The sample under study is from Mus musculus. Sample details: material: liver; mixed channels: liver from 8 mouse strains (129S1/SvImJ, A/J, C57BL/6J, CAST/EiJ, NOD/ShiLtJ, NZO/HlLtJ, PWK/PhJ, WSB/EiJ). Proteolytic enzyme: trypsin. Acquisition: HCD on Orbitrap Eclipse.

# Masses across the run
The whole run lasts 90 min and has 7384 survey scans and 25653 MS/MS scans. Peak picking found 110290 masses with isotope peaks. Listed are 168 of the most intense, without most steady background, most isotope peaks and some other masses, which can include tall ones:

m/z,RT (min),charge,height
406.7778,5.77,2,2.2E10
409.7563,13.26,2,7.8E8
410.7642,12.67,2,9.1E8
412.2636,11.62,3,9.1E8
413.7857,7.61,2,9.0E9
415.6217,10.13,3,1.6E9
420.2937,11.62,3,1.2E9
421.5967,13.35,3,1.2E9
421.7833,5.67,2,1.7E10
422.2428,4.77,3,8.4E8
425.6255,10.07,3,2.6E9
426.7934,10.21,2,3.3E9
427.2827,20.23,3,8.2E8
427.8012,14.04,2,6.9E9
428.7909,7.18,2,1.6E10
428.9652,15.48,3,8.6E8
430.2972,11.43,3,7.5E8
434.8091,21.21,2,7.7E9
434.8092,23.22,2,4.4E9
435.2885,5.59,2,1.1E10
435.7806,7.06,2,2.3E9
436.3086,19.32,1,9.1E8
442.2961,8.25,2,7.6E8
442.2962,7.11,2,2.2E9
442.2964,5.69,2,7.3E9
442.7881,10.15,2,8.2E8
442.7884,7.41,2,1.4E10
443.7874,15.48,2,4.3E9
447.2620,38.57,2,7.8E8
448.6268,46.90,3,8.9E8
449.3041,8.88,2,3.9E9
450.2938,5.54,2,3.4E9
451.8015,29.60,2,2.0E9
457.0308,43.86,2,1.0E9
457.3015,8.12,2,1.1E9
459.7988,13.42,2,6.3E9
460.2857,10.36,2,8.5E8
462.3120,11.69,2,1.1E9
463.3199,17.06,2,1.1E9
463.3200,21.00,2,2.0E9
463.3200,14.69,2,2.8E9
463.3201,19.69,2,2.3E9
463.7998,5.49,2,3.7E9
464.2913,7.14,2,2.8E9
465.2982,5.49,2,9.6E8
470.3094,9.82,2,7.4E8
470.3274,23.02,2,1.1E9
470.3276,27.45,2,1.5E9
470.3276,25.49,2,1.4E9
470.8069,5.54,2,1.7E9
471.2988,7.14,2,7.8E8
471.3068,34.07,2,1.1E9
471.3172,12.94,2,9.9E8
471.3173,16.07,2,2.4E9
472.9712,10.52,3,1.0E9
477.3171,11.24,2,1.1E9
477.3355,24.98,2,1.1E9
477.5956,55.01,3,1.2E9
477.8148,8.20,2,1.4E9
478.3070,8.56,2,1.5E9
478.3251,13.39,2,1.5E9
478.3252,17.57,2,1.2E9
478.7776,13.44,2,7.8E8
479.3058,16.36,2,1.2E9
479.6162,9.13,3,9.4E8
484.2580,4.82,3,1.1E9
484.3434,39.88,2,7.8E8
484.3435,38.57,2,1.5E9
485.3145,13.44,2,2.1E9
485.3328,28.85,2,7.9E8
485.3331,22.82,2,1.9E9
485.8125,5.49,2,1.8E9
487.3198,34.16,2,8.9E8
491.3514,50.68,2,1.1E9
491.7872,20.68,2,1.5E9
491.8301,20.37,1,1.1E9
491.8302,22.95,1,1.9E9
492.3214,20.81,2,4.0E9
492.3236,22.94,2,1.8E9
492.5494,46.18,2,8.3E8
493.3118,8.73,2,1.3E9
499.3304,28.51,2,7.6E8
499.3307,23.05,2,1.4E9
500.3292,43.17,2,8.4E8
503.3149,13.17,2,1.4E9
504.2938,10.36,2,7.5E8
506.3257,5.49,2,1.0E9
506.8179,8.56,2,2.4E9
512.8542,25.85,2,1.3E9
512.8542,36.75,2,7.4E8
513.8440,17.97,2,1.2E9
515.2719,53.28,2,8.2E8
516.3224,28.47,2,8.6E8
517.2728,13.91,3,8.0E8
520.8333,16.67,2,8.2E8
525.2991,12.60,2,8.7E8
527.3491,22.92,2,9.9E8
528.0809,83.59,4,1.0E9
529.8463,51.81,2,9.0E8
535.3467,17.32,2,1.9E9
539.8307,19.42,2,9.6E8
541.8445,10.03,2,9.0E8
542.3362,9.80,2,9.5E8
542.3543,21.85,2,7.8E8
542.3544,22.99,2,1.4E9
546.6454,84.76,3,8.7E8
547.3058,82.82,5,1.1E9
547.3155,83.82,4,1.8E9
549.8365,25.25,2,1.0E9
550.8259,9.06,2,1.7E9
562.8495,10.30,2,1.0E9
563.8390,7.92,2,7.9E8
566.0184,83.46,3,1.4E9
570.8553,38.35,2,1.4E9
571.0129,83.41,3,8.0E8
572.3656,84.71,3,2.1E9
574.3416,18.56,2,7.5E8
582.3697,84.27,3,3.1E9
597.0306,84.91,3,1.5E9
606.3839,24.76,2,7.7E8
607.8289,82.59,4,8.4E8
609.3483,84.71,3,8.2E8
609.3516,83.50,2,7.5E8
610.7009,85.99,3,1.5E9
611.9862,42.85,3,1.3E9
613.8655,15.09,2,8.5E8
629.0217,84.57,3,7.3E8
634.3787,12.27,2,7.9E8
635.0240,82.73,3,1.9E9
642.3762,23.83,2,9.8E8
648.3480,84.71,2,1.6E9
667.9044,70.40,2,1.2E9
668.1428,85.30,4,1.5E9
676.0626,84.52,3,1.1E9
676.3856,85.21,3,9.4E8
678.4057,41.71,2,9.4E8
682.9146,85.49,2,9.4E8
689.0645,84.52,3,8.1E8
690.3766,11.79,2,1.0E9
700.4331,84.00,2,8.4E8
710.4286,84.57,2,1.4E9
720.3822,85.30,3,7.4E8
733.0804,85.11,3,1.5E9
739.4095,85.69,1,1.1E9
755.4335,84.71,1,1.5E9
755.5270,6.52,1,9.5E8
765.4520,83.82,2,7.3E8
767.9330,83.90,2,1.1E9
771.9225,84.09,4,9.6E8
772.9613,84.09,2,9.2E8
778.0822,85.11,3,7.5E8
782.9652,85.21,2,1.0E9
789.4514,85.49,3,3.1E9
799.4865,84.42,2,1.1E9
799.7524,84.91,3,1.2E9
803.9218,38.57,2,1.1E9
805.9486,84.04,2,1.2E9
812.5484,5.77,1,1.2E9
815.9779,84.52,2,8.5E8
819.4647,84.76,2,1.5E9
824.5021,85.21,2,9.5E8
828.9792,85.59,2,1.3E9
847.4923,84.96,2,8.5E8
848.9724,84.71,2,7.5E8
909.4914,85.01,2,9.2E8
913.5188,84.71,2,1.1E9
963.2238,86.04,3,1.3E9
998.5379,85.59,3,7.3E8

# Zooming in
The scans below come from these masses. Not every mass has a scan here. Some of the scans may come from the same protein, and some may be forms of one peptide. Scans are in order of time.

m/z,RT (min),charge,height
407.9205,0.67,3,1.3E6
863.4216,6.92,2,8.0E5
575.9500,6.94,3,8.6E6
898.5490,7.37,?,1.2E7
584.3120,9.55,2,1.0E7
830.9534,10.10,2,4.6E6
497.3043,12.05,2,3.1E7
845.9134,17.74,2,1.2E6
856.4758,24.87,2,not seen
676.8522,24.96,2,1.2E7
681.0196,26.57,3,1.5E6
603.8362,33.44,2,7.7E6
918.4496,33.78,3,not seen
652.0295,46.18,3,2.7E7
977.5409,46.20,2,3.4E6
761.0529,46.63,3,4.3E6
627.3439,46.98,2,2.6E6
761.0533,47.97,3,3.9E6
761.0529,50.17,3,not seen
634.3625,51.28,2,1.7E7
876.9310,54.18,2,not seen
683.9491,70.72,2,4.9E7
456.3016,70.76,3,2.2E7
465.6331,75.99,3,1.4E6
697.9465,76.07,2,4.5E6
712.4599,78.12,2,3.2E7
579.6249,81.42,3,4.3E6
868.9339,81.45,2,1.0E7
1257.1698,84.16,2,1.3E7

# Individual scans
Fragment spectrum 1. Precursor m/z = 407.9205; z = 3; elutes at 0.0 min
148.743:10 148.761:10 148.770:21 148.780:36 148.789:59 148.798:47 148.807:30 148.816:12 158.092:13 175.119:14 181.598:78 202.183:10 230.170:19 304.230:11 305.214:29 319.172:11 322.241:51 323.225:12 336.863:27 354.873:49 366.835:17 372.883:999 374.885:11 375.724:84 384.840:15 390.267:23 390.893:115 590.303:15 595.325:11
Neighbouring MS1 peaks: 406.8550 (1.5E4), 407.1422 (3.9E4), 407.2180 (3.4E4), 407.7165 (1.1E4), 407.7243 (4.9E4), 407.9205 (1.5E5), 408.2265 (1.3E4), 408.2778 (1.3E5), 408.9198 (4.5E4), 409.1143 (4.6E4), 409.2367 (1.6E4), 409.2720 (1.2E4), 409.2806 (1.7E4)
Call: none found

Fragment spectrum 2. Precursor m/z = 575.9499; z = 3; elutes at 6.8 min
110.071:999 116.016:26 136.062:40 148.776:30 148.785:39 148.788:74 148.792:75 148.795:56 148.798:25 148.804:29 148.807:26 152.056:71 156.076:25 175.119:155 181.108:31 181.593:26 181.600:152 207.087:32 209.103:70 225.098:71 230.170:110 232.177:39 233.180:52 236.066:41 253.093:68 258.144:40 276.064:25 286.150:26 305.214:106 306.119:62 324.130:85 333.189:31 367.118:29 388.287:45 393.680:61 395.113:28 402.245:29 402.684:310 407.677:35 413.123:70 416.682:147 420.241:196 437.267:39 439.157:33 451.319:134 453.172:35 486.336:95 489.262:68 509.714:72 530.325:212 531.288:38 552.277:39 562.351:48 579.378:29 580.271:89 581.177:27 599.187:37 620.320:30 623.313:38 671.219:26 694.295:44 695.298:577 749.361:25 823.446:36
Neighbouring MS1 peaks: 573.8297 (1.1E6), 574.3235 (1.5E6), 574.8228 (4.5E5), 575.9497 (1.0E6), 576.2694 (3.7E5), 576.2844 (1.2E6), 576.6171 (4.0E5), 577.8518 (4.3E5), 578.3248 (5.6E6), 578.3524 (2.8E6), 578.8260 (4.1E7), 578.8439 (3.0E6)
Call: (+304.21)-DC(+57.02)DHADEQK(+304.21)
P(correct): 99%
Protein: CCHC-type zinc finger nucleic acid binding protein (Cnbp, P53996)
Identified fragments: imm(H) at 110.071; internal-HA-CO at 181.108; internal-HA at 209.103; internal-DH-CO at 225.098; internal-DH at 253.093; internal-C(+57.02)D at 276.064; tag ion at 305.214; internal-DHA at 324.130; b4-H2O++ at 407.677; internal-C(+57.02)DH at 413.123; b4++ at 416.682; b1 at 420.241; internal-DHAD at 439.157; y1 at 451.319; internal-HADE at 453.172; b6++ at 509.714; a2 at 552.277; y2-NH3 at 562.351; y2 at 579.378; b2 at 580.271; b3 at 695.298; y4 at 823.446

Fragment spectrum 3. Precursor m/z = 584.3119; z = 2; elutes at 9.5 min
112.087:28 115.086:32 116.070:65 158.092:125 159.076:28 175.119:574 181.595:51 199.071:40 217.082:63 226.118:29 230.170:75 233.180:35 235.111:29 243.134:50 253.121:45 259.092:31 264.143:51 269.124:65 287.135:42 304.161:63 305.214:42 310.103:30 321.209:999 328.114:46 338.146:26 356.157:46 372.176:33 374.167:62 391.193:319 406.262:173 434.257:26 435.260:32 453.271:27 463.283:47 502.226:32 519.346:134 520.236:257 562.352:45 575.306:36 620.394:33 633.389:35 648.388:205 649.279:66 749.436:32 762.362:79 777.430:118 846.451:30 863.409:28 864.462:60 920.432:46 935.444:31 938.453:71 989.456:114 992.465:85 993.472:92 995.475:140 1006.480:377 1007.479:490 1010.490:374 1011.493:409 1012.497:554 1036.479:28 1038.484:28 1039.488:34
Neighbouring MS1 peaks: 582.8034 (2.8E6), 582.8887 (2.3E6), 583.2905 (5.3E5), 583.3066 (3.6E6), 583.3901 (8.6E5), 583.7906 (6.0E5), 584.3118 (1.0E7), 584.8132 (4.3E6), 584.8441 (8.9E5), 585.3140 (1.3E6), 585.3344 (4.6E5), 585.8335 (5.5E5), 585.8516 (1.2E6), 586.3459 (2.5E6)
Call: (+304.21)-TIEESER
P(correct): 99%
Protein: Phospholipid-transporting ATPase 11C (Atp11c, Q9QZW0)
Identified fragments: imm(R-NH3) at 112.087; y1-NH3 at 158.092; y1 at 175.119; y2-NH3 at 287.135; y2 at 304.161; tag ion at 305.214; internal-IEE at 372.176; y3-NH3 at 374.167; y3 at 391.193; b1 at 406.262; y4-H2O at 502.226; b2 at 519.346; y4 at 520.236; parent-H2O++ at 575.306; a3 at 620.394; b3 at 648.388; y5 at 649.279; a4 at 749.436; y6 at 762.362; b4 at 777.430; b5-H2O at 846.451; b5 at 864.462

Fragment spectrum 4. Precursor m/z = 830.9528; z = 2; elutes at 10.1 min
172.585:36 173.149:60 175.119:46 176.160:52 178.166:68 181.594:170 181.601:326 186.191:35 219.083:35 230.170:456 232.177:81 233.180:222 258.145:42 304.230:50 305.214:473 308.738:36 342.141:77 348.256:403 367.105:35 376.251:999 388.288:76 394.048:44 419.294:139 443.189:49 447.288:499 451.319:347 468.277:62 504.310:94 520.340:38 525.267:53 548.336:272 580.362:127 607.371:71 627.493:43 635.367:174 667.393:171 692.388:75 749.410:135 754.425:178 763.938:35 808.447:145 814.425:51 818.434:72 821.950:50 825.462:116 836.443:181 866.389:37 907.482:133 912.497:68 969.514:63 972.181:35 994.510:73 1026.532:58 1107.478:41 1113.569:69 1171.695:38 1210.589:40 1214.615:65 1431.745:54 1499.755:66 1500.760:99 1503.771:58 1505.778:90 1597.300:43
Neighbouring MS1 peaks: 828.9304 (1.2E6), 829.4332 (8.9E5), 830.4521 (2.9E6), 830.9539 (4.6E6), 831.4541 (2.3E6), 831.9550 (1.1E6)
Call: (+304.21)-AATSGGSASSEK(+304.21)
P(correct): 99%
Protein: Electron transfer flavoprotein subunit alpha, mitochondrial (Etfa, Q99LC5)
Identified fragments: tag ion at 305.214; a1 at 348.256; b1 at 376.251; a2 at 419.294; b2 at 447.288; y1 at 451.319; a3 at 520.340; b3 at 548.336; y2 at 580.362; a4 at 607.371; b4 at 635.367; y3 at 667.393; b5 at 692.388; b6 at 749.410; y4 at 754.425; a7 at 808.447; b7-H2O at 818.434; parent-H2O++ at 821.950; y5 at 825.462; b7 at 836.443; b8 at 907.482; y6 at 912.497; y7 at 969.514; b9 at 994.510; y8 at 1026.532; y9 at 1113.569; b11 at 1210.589; y10 at 1214.615

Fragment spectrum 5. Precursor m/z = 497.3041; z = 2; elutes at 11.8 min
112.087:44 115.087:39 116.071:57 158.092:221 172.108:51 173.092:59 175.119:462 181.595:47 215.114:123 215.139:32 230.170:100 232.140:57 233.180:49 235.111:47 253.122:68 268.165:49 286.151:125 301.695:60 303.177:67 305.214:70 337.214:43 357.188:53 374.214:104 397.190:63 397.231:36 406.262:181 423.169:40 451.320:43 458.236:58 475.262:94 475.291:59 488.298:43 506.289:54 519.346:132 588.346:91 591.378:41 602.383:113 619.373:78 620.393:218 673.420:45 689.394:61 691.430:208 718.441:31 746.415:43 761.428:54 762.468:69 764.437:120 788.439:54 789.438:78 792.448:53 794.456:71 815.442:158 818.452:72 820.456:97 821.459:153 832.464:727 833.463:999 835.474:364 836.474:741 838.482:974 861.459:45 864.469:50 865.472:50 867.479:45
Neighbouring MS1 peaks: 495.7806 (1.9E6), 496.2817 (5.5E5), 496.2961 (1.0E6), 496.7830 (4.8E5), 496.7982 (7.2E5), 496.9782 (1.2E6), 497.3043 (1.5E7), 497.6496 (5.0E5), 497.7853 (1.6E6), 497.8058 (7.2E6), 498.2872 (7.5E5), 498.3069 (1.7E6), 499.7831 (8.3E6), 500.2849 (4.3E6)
Call: (+304.21)-TITAAGR
P(correct): 99%
Protein: Electron transfer flavoprotein subunit alpha, mitochondrial (Etfa, Q99LC5)
Identified fragments: imm(R-NH3) at 112.087; y1-NH3 at 158.092; y1 at 175.119; y2-NH3 at 215.114; y2 at 232.140; y3-NH3 at 286.151; y3 at 303.177; tag ion at 305.214; y4-NH3 at 357.188; y4 at 374.214; b1 at 406.262; y5-NH3 at 458.236; y5 at 475.262; parent-H2O++ at 488.298; b2 at 519.346; y6 at 588.346; b3-H2O at 602.383; b3 at 620.393; b4-H2O at 673.420; b4 at 691.430; b5 at 762.468

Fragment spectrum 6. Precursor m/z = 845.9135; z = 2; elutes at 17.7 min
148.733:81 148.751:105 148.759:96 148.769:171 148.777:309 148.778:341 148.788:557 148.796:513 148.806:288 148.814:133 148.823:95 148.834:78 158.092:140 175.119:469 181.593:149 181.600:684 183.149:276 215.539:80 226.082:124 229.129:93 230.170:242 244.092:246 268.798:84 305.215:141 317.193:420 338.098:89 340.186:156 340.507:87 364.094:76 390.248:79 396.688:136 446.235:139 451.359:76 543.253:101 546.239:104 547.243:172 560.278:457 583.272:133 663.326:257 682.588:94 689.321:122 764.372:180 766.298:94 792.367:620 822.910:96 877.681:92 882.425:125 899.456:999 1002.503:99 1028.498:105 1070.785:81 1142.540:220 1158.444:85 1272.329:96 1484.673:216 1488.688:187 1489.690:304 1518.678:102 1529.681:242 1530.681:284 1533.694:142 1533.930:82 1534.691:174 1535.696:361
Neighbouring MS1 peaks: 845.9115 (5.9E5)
Call: no confident match

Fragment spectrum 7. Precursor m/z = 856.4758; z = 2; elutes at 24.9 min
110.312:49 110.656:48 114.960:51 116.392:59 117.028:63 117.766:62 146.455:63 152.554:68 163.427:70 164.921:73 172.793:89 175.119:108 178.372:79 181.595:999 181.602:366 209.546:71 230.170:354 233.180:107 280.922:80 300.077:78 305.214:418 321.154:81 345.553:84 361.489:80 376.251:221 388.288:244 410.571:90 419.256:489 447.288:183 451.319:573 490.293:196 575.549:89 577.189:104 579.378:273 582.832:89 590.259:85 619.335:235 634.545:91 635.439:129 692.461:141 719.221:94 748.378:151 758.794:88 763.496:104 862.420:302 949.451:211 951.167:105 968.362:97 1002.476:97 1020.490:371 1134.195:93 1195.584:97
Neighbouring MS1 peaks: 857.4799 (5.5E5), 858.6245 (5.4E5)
Call: (+304.21)-NAEENSAIQK(+304.21)
P(correct): 99%
Protein: Mannose-binding protein C (Mbl2, P41317)
Identified fragments: tag ion at 305.214; b1 at 419.256; y1 at 451.319; b2 at 490.293; y2 at 579.378; b3 at 619.335; y3 at 692.461; b4 at 748.378; y4 at 763.496; b5 at 862.420; b6 at 949.451; b7-H2O at 1002.476; b7 at 1020.490

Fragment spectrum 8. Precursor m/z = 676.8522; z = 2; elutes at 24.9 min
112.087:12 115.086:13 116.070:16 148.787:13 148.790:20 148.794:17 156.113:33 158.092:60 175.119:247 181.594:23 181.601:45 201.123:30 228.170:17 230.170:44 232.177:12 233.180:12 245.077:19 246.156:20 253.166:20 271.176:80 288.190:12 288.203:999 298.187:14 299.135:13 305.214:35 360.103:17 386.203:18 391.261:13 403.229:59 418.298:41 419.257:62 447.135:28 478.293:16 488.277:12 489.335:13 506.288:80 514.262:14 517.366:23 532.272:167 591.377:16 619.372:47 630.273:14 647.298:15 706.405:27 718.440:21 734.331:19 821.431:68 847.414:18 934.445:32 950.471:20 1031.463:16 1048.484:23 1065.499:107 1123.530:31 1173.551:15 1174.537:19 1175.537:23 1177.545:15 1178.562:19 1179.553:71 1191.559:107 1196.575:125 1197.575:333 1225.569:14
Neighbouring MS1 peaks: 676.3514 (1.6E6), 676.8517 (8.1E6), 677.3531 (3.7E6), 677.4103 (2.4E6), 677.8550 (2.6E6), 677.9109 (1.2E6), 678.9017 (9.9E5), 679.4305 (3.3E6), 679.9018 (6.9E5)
Call: (+304.21)-NSLSDEDLR
P(correct): 99%
Protein: Cytochrome P450 4A14 (Cyp4a14, O35728)
Identified fragments: imm(R-NH3) at 112.087; y1-NH3 at 158.092; y1 at 175.119; internal-SL at 201.123; internal-DE at 245.077; y2-NH3 at 271.176; y2 at 288.203; tag ion at 305.214; internal-DED at 360.103; y3-NH3 at 386.203; a1 at 391.261; y3 at 403.229; b1 at 419.257; internal-SDED at 447.135; a2 at 478.293; b2-H2O at 488.277; b2 at 506.288; y4-H2O at 514.262; y4 at 532.272; a3 at 591.377; b3 at 619.372; y5-NH3 at 630.273; y5 at 647.298; b4 at 706.405; y6 at 734.331; b5 at 821.431; y7 at 847.414; y8 at 934.445; b6 at 950.471; b7-NH3 at 1048.484; b7 at 1065.499

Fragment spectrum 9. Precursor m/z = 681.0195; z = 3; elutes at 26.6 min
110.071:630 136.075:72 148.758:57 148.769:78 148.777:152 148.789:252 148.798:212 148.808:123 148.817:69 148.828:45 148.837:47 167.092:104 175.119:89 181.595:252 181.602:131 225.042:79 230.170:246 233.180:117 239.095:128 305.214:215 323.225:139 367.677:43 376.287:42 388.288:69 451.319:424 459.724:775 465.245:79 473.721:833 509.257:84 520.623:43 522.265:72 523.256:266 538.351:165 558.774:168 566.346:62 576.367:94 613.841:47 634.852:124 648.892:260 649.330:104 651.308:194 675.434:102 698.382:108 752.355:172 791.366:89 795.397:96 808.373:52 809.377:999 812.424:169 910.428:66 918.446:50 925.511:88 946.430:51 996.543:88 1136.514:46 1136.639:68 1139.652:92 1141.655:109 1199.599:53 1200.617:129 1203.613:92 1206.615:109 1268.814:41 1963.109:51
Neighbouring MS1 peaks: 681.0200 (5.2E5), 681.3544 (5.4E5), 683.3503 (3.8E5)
Call: (+304.21)-C(+57.02)GETGHVAINC(+57.02)SK(+304.21)
P(correct): 99%
Protein: CCHC-type zinc finger nucleic acid binding protein (Cnbp, P53996)
Identified fragments: imm(H) at 110.071; tag ion at 305.214; y1 at 451.319; b1 at 465.245; b6++ at 473.721; b2 at 522.265; b7++ at 523.256; y2 at 538.351; b8++ at 558.774; b3 at 651.308; y3 at 698.382; b4 at 752.355; b5-H2O at 791.366; y4-NH3 at 795.397; b5 at 809.377; y4 at 812.424; a6 at 918.446; y5 at 925.511; b6 at 946.430; y6 at 996.543

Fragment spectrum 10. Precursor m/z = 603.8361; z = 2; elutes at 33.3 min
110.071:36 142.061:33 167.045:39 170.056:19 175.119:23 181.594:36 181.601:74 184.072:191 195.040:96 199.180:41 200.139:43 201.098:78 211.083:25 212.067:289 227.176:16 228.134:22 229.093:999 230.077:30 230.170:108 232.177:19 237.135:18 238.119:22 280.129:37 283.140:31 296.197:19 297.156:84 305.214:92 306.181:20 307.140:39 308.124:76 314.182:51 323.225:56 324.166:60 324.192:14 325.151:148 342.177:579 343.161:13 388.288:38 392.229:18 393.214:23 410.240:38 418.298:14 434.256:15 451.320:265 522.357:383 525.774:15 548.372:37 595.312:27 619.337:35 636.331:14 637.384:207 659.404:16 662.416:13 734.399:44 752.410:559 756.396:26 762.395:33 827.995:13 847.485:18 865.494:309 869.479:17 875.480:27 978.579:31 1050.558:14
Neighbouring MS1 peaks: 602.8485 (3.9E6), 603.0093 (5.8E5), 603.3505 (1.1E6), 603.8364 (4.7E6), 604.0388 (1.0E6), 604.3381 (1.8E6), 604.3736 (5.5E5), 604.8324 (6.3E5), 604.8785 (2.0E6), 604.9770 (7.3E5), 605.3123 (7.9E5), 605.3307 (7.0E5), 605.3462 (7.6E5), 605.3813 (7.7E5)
Call: NNLIDDAK(+304.21)
P(correct): 99%
Protein: Peroxisomal coenzyme A diphosphatase NUDT7 (Nudt7, Q99P30)
Identified fragments: internal-LI-CO at 199.180; internal-NL-CO at 200.139; a2 at 201.098; b2-H2O at 211.083; b2-NH3 at 212.067; internal-LI at 227.176; internal-NL at 228.134; b2 at 229.093; tag ion at 305.214; a3 at 314.182; b3-H2O at 324.166; b3-NH3 at 325.151; b3 at 342.177; y1 at 451.320; y2 at 522.357; y3 at 637.384; y4-H2O at 734.399; y4 at 752.410; y5-H2O at 847.485; y5 at 865.494; y6 at 978.579

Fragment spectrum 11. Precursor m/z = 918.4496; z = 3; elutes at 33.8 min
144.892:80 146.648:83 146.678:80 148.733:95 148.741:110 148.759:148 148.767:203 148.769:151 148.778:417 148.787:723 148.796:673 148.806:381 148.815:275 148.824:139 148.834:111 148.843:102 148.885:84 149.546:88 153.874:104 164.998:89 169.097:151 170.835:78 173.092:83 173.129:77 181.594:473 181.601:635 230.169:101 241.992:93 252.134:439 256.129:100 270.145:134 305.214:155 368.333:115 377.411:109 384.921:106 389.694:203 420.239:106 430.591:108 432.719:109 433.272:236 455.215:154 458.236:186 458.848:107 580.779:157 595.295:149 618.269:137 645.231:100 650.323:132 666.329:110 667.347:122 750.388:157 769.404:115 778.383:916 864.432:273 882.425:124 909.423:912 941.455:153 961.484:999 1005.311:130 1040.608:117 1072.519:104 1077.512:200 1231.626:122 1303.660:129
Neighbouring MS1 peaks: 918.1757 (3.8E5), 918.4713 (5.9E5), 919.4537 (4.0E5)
Call: (+304.21)-QC(+57.02)GQMPATATTAAAQPPTAHGPER
P(correct): 90%
Protein: BAG family molecular chaperone regulator 3 (Bag3, Q9JLV1)
Identified fragments: internal-PAT-H2O at 252.134; internal-PAT at 270.145; tag ion at 305.214; y8++ at 432.719; b1 at 433.272; y4 at 458.236; y5 at 595.295; b3 at 650.323; y6 at 666.329; a4 at 750.388; b4 at 778.383; y8 at 864.432; b5 at 909.423; y9 at 961.484; y10-NH3 at 1072.519; b7 at 1077.512; y12 at 1231.626

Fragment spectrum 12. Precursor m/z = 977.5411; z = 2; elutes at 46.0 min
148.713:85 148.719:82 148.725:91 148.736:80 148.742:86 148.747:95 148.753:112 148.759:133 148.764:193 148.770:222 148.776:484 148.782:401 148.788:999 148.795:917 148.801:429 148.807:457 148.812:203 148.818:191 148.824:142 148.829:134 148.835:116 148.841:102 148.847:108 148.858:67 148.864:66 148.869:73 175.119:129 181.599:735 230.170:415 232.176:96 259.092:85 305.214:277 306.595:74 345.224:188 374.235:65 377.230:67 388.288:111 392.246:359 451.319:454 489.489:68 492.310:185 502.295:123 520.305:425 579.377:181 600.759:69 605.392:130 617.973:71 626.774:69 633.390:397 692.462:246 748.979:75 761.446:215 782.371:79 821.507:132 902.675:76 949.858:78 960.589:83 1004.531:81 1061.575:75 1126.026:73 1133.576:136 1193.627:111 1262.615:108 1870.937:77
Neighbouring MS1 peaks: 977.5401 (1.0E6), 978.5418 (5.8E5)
Call: (+304.21)-SQLQNEEELQK(+304.21)
P(correct): 99%
Protein: Cytochrome P450 4A14 (Cyp4a14, O35728)
Identified fragments: tag ion at 305.214; b1 at 392.246; y1 at 451.319; a2 at 492.310; b2-H2O at 502.295; b2 at 520.305; y2 at 579.377; a3 at 605.392; b3 at 633.390; y3 at 692.462; b4 at 761.446; y4 at 821.507; b6 at 1004.531; y6-H2O at 1061.575; b7 at 1133.576; y7 at 1193.627; b8 at 1262.615

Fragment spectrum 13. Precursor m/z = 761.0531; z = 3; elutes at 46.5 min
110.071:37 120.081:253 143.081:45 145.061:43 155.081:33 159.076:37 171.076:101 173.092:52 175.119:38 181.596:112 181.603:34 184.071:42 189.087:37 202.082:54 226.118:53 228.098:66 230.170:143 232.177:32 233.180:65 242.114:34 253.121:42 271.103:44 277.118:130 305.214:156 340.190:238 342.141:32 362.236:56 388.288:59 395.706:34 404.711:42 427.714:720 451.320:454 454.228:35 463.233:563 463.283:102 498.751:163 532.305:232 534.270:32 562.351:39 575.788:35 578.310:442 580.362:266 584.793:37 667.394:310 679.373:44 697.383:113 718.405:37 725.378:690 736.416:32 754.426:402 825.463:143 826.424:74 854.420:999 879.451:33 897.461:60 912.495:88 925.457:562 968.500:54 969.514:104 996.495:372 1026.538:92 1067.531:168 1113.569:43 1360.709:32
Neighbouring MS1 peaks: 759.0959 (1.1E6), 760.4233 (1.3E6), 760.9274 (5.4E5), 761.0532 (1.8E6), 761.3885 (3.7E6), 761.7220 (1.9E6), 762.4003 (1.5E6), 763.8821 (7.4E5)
Against scan 4, this peptide measures about 620.25 Da heavier. Recurring here: that scan's y2, y3, y4, y5, y6, y7, y8 and y9. Shifted by that mass: scan 4's b1 to 996.495 (b7 here), b2 to 1067.531 (b8 here).
Call: (+304.21)-GTS(+27.99)FEAAATSGGSASSEK(+304.21)
P(correct): 65%
Protein: Electron transfer flavoprotein subunit alpha, mitochondrial (Etfa, Q99LC5), if the peptide is right
Identified fragments: imm(F) at 120.081; internal-AA at 143.081; internal-SG at 145.061; internal-AT-H2O at 155.081; internal-SA at 159.076; internal-TS-H2O at 171.076; internal-AT at 173.092; internal-SGG-H2O at 184.071; internal-TS at 189.087; internal-SGG at 202.082; internal-FE at 277.118; tag ion at 305.214; b1 at 362.236; y1 at 451.320; b2 at 463.283; y2-H2O at 562.351; b3 at 578.310; y2 at 580.362; y3 at 667.394; a4 at 697.383; b4 at 725.378; y4-H2O at 736.416; y4 at 754.426; y5 at 825.463; a5 at 826.424; b5 at 854.420; a6 at 897.461; y6 at 912.495; b6 at 925.457; a7 at 968.500; y7 at 969.514; b7 at 996.495; y8 at 1026.538; b8 at 1067.531; y9 at 1113.569

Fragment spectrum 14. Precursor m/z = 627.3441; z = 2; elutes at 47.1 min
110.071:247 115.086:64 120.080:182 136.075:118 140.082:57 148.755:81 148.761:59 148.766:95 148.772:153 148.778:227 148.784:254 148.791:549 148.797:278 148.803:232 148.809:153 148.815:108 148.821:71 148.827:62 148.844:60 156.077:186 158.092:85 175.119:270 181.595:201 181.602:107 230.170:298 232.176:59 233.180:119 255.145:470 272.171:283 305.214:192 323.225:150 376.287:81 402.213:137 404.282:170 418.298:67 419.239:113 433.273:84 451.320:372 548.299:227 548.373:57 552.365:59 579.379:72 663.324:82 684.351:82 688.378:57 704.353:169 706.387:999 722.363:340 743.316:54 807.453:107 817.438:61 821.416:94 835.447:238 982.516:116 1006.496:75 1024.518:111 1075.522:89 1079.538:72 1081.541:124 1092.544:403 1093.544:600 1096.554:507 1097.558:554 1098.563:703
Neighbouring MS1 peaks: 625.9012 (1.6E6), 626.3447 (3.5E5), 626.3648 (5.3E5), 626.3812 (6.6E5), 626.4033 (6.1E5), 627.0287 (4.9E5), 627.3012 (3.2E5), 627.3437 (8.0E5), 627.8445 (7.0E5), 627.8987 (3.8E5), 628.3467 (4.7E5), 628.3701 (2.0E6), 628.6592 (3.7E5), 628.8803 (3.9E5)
Call: (+304.21)-GADSSIFPR
P(correct): 99%
Protein: Phospholipid-transporting ATPase 11C (Atp11c, Q9QZW0) (or a close relative)
Identified fragments: imm(F) at 120.080; y1-NH3 at 158.092; y1 at 175.119; y2-NH3 at 255.145; y2 at 272.171; tag ion at 305.214; y3-NH3 at 402.213; y3 at 419.239; b2 at 433.273; b3 at 548.299; y6-H2O at 688.378; b5-H2O at 704.353; y6 at 706.387; b5 at 722.363; a6 at 807.453; b6-H2O at 817.438; y7 at 821.416; b6 at 835.447; b7 at 982.516

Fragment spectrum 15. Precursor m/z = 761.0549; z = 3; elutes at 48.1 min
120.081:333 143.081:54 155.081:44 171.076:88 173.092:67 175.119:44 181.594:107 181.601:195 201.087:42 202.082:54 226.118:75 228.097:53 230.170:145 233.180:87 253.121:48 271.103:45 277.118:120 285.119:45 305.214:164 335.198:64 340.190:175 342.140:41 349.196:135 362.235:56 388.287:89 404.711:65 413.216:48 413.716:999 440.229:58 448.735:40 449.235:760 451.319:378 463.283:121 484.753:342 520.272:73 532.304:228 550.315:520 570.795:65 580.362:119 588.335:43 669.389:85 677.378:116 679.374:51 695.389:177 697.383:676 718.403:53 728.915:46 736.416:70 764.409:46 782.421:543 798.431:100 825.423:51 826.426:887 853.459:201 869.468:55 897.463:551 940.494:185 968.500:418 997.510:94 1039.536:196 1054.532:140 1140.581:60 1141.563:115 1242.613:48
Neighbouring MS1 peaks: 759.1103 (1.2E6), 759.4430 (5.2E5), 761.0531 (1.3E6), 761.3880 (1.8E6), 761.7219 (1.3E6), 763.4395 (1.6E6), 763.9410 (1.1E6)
Call: (+304.21)-GTSFEAAATSGGSASS(+27.99)EK(+304.21)
P(correct): 90%
Protein: Electron transfer flavoprotein subunit alpha, mitochondrial (Etfa, Q99LC5)
Identified fragments: imm(F) at 120.081; internal-AA at 143.081; internal-AT-H2O at 155.081; internal-AT at 173.092; internal-EA at 201.087; internal-SGG at 202.082; internal-FE at 277.118; tag ion at 305.214; b1 at 362.235; y1 at 451.319; b2 at 463.283; b3-H2O at 532.304; b3 at 550.315; y2 at 580.362; a4 at 669.389; y3-H2O at 677.378; b4-H2O at 679.374; y3 at 695.389; b4 at 697.383; y4-H2O at 764.409; y4 at 782.421; a5 at 798.431; b5 at 826.426; y5 at 853.459; a6 at 869.468; b6 at 897.463; y6 at 940.494; b7 at 968.500; y7 at 997.510; b8 at 1039.536; y8 at 1054.532; b9 at 1140.581; y9 at 1141.563; y10 at 1242.613

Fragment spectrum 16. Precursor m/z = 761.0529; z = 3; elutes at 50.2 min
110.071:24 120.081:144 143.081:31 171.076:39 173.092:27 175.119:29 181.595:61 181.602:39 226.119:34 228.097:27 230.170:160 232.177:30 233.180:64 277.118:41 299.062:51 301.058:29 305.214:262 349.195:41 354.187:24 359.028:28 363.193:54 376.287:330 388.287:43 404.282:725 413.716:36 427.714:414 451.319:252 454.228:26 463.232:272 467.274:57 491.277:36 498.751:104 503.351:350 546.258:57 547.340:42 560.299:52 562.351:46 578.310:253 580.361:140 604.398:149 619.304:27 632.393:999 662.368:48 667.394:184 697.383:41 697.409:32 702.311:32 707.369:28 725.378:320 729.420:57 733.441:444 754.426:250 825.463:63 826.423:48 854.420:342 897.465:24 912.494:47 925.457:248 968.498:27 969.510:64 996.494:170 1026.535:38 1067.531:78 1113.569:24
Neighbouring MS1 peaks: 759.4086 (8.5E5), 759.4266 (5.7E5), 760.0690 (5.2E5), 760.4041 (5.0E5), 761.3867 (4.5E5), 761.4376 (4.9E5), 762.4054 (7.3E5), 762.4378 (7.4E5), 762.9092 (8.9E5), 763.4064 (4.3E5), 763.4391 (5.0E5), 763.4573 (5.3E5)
Relative to scan 4, this peptide measures about 620.25 Da heavier. Recurring here: scan 4's y2, y3, y4, y5, y6, y7, y8 and y9. Moved by the same mass: that scan's b1 to 996.494 (b7 here), b2 to 1067.531 (b8 here).
Call: (+304.21)-GT(+27.99)SFEAAATSGGSASSEK(+304.21)
P(correct): 80%
Other possibilities: (+304.21)-GTS(+27.99)FEAAATSGGSASSEK(+304.21) (confidence 5%)
Protein: Electron transfer flavoprotein subunit alpha, mitochondrial (Etfa, Q99LC5)
Identified fragments for the leading candidate: imm(F) at 120.081; tag ion at 305.214; y1 at 451.319; b2 at 491.277; b3-H2O at 560.299; y2-H2O at 562.351; b3 at 578.310; y2 at 580.361; y3 at 667.394; a4 at 697.383; b4-H2O at 707.369; b4 at 725.378; y4 at 754.426; y5 at 825.463; a5 at 826.423; b5 at 854.420; a6 at 897.465; y6 at 912.494; b6 at 925.457; a7 at 968.498; y7 at 969.510; b7 at 996.494; y8 at 1026.535; b8 at 1067.531; y9 at 1113.569

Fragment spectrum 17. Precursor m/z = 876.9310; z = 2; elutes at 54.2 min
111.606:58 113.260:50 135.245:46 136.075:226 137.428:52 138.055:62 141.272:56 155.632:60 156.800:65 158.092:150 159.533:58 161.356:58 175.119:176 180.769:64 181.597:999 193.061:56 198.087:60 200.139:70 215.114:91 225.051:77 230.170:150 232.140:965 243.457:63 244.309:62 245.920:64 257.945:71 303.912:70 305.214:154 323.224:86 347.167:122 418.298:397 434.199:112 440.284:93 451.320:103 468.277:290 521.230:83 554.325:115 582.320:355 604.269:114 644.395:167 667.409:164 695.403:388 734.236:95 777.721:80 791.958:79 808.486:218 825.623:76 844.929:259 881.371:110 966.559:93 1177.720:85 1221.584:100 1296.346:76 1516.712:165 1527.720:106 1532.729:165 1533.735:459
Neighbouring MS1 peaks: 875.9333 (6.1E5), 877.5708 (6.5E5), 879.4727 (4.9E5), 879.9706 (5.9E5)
Call: (+304.21)-YNIIYNM(+15.99)SSDGR
P(correct): 99%
Protein: Cytochrome P450 4A14 (Cyp4a14, O35728)
Identified fragments: imm(Y) at 136.075; y1-NH3 at 158.092; y1 at 175.119; y2-NH3 at 215.114; y2 at 232.140; tag ion at 305.214; y3 at 347.167; y4 at 434.199; a1 at 440.284; b1 at 468.277; y5 at 521.230; a2 at 554.325; b2 at 582.320; y6-CH4SO at 604.269; a3 at 667.409; b3 at 695.403; b4 at 808.486; parent-CH4SO++ at 844.929; y8-CH4SO at 881.371; y11-CH4SO at 1221.584

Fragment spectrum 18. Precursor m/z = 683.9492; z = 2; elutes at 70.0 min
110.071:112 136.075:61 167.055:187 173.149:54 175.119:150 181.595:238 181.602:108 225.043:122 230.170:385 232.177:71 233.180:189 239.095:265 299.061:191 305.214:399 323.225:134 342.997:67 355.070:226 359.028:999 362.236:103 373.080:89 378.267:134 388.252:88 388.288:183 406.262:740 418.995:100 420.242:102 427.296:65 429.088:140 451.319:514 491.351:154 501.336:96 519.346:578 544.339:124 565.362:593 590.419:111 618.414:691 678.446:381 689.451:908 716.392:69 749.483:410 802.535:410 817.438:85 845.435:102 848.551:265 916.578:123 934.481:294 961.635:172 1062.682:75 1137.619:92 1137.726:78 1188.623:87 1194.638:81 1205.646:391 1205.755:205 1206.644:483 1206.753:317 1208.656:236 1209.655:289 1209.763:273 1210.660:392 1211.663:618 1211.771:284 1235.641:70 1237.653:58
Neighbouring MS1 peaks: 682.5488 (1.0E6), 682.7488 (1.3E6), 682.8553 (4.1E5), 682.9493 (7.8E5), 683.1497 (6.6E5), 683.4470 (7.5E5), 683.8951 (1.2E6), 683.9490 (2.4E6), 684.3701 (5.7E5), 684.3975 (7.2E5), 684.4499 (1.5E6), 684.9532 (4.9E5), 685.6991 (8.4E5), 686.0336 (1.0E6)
Call: (+304.21)-TIVAINK(+304.21)
P(correct): 99%
Protein: Electron transfer flavoprotein subunit alpha, mitochondrial (Etfa, Q99LC5)
Identified fragments: tag ion at 305.214; a1 at 378.267; b1 at 406.262; y1 at 451.319; a2 at 491.351; b2-H2O at 501.336; b2 at 519.346; y2 at 565.362; a3 at 590.419; b3 at 618.414; y3 at 678.446; b4 at 689.451; y4 at 749.483; b5 at 802.535; y5 at 848.551; b6 at 916.578; y6 at 961.635

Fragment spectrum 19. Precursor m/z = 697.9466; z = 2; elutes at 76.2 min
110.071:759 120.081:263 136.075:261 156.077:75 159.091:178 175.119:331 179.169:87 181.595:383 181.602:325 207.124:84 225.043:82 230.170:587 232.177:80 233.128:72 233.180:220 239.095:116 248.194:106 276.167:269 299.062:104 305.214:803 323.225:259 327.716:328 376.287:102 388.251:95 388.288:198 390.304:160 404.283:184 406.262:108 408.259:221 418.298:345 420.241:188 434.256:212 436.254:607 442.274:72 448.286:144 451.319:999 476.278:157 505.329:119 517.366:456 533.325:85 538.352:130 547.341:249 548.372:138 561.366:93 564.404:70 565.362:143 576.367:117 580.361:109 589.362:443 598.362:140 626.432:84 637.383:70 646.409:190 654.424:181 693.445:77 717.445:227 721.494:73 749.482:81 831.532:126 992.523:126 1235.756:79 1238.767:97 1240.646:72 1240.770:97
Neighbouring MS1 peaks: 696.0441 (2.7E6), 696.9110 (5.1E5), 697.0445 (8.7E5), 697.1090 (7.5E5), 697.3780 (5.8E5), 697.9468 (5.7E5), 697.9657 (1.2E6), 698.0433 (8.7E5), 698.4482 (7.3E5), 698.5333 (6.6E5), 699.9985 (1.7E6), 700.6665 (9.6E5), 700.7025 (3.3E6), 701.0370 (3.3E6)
Relative to scan 18, the neutral mass is about 27.99 Da heavier. The peaks in common include that scan's y1, y2 and y4. Shifted by that mass: that scan's b1 to 434.256, b2 to 547.341, b3 to 646.409, b4 to 717.445.
Call: (+304.21)-T(+27.99)IVAINK(+304.21)
P(correct): 85%
Protein: Electron transfer flavoprotein subunit alpha, mitochondrial (Etfa, Q99LC5)
Identified fragments: tag ion at 305.214; a1 at 406.262; b1 at 434.256; y1 at 451.319; b2 at 547.341; y2 at 565.362; b3 at 646.409; b4 at 717.445; y4 at 749.482; y5-NH3 at 831.532

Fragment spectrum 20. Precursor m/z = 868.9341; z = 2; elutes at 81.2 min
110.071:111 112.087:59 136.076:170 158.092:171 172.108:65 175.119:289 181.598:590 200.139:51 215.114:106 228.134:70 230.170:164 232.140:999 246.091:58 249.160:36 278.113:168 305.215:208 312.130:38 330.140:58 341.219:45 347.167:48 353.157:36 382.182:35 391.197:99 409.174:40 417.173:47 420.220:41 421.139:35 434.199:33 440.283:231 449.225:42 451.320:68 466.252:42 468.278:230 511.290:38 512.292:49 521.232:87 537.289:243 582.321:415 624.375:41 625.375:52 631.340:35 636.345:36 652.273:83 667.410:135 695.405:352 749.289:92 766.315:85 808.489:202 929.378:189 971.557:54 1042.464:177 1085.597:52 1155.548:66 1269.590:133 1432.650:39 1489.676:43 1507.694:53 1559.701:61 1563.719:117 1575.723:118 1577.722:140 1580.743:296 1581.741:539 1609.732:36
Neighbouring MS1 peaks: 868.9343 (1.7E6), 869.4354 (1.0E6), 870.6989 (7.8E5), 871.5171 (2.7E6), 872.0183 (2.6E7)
Against scan 17, this peptide measures about 15.99 Da lighter. Recurring here: scan 17's b2, b3, b4, y1, y2, y3, y4 and y5.
Call: (+304.21)-YNIIYNMSSDGR
P(correct): 99%
Protein: Cytochrome P450 4A14 (Cyp4a14, O35728)
Identified fragments: imm(R-NH3) at 112.087; imm(Y) at 136.076; y1-NH3 at 158.092; y1 at 175.119; internal-NI-CO at 200.139; y2-NH3 at 215.114; internal-NI at 228.134; y2 at 232.140; internal-NM at 246.091; internal-YN at 278.113; tag ion at 305.215; y3-NH3 at 330.140; internal-NII at 341.219; y3 at 347.167; internal-IYN at 391.197; y4-NH3 at 417.173; internal-MSSD at 421.139; y4 at 434.199; a1 at 440.283; b1 at 468.278; y5 at 521.232; b2 at 582.321; y6 at 652.273; a3 at 667.410; b3 at 695.405; y7-NH3 at 749.289; y7 at 766.315; b4 at 808.489; y8 at 929.378; b5 at 971.557; y9 at 1042.464; b6 at 1085.597; y10 at 1155.548; y11 at 1269.590

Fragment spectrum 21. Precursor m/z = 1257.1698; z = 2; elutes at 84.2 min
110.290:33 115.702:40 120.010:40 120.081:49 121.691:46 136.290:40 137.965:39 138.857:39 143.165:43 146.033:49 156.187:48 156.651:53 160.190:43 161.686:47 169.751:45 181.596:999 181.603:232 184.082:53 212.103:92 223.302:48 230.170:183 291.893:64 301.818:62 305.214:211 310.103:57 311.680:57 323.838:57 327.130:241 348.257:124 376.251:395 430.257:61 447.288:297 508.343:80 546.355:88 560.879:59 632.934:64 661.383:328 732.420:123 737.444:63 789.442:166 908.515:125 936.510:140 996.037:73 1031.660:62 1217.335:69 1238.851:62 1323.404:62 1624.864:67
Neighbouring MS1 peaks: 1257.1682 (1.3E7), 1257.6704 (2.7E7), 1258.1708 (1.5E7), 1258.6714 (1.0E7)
Call: (+304.21)-AAVDAGFVPNDMQVGQTGK(+304.21)
P(correct): 99%
Protein: Electron transfer flavoprotein subunit alpha, mitochondrial (Etfa, Q99LC5)
Identified fragments: imm(F) at 120.081; tag ion at 305.214; internal-PND at 327.130; a1 at 348.257; b1 at 376.251; b2 at 447.288; y2 at 508.343; b3 at 546.355; b4 at 661.383; b5 at 732.420; y4 at 737.444; b6 at 789.442; a7 at 908.515; b7 at 936.510

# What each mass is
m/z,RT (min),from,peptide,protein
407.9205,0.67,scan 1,unlabelled,-
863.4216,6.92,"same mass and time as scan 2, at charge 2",(+304.21)-DC(+57.02)DHADEQK(+304.21),Cnbp
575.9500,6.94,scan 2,(+304.21)-DC(+57.02)DHADEQK(+304.21),Cnbp
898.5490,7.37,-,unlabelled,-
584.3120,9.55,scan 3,(+304.21)-TIEESER,Atp11c
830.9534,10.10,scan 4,(+304.21)-AATSGGSASSEK(+304.21),Etfa
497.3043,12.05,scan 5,(+304.21)-TITAAGR,Etfa
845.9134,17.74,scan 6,unlabelled,-
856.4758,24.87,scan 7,(+304.21)-NAEENSAIQK(+304.21),Mbl2
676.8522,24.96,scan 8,(+304.21)-NSLSDEDLR,Cyp4a14
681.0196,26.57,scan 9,(+304.21)-C(+57.02)GETGHVAINC(+57.02)SK(+304.21),Cnbp
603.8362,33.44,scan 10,NNLIDDAK(+304.21),Nudt7
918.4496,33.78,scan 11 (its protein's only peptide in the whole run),(+304.21)-QC(+57.02)GQMPATATTAAAQPPTAHGPER,Bag3 (rests on one peptide)
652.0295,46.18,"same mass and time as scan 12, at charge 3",(+304.21)-SQLQNEEELQK(+304.21),Cyp4a14
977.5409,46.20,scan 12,(+304.21)-SQLQNEEELQK(+304.21),Cyp4a14
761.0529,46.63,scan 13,(+304.21)-GTS(+27.99)FEAAATSGGSASSEK(+304.21) (uncertain),"Etfa, if the peptide is right"
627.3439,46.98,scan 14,(+304.21)-GADSSIFPR,Atp11c (or a close relative)
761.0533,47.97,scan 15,(+304.21)-GTSFEAAATSGGSASS(+27.99)EK(+304.21),Etfa
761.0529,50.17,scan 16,(+304.21)-GT(+27.99)SFEAAATSGGSASSEK(+304.21) (site uncertain),Etfa
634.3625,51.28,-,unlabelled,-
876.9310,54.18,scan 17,(+304.21)-YNIIYNM(+15.99)SSDGR,Cyp4a14
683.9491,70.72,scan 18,(+304.21)-TIVAINK(+304.21),Etfa
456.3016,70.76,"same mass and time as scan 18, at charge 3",(+304.21)-TIVAINK(+304.21),Etfa
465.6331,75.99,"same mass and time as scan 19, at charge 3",(+304.21)-T(+27.99)IVAINK(+304.21),Etfa
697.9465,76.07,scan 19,(+304.21)-T(+27.99)IVAINK(+304.21),Etfa
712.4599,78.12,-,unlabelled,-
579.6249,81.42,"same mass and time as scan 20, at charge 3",(+304.21)-YNIIYNMSSDGR,Cyp4a14
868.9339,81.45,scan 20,(+304.21)-YNIIYNMSSDGR,Cyp4a14
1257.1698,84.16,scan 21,(+304.21)-AAVDAGFVPNDMQVGQTGK(+304.21),Etfa

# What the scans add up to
- Scans 2 and 9: 2 peptides of CCHC-type zinc finger nucleic acid binding protein (Cnbp, P53996). These scans cover residues 111-119 and 141-153 of its 178 residues.
- Scans 3 and 14: 2 peptides of Phospholipid-transporting ATPase 11C (Atp11c, Q9QZW0). These scans cover residues 564-572 and 704-710 of its 1129 residues. 1 of the peptides could also come from a close relative.
- Scans 4, 5, 15, 16, 18, 19 and 21: 5 peptides of Electron transfer flavoprotein subunit alpha, mitochondrial (Etfa, Q99LC5). These scans cover residues 40-46, 170-187, 250-268 and 295-301 of its 333 residues. Scan 13 may belong here too.
- Scans 8, 12, 17 and 20: 3 peptides of Cytochrome P450 4A14 (Cyp4a14, O35728). These scans cover residues 236-247, 269-279 and 301-309 of its 507 residues.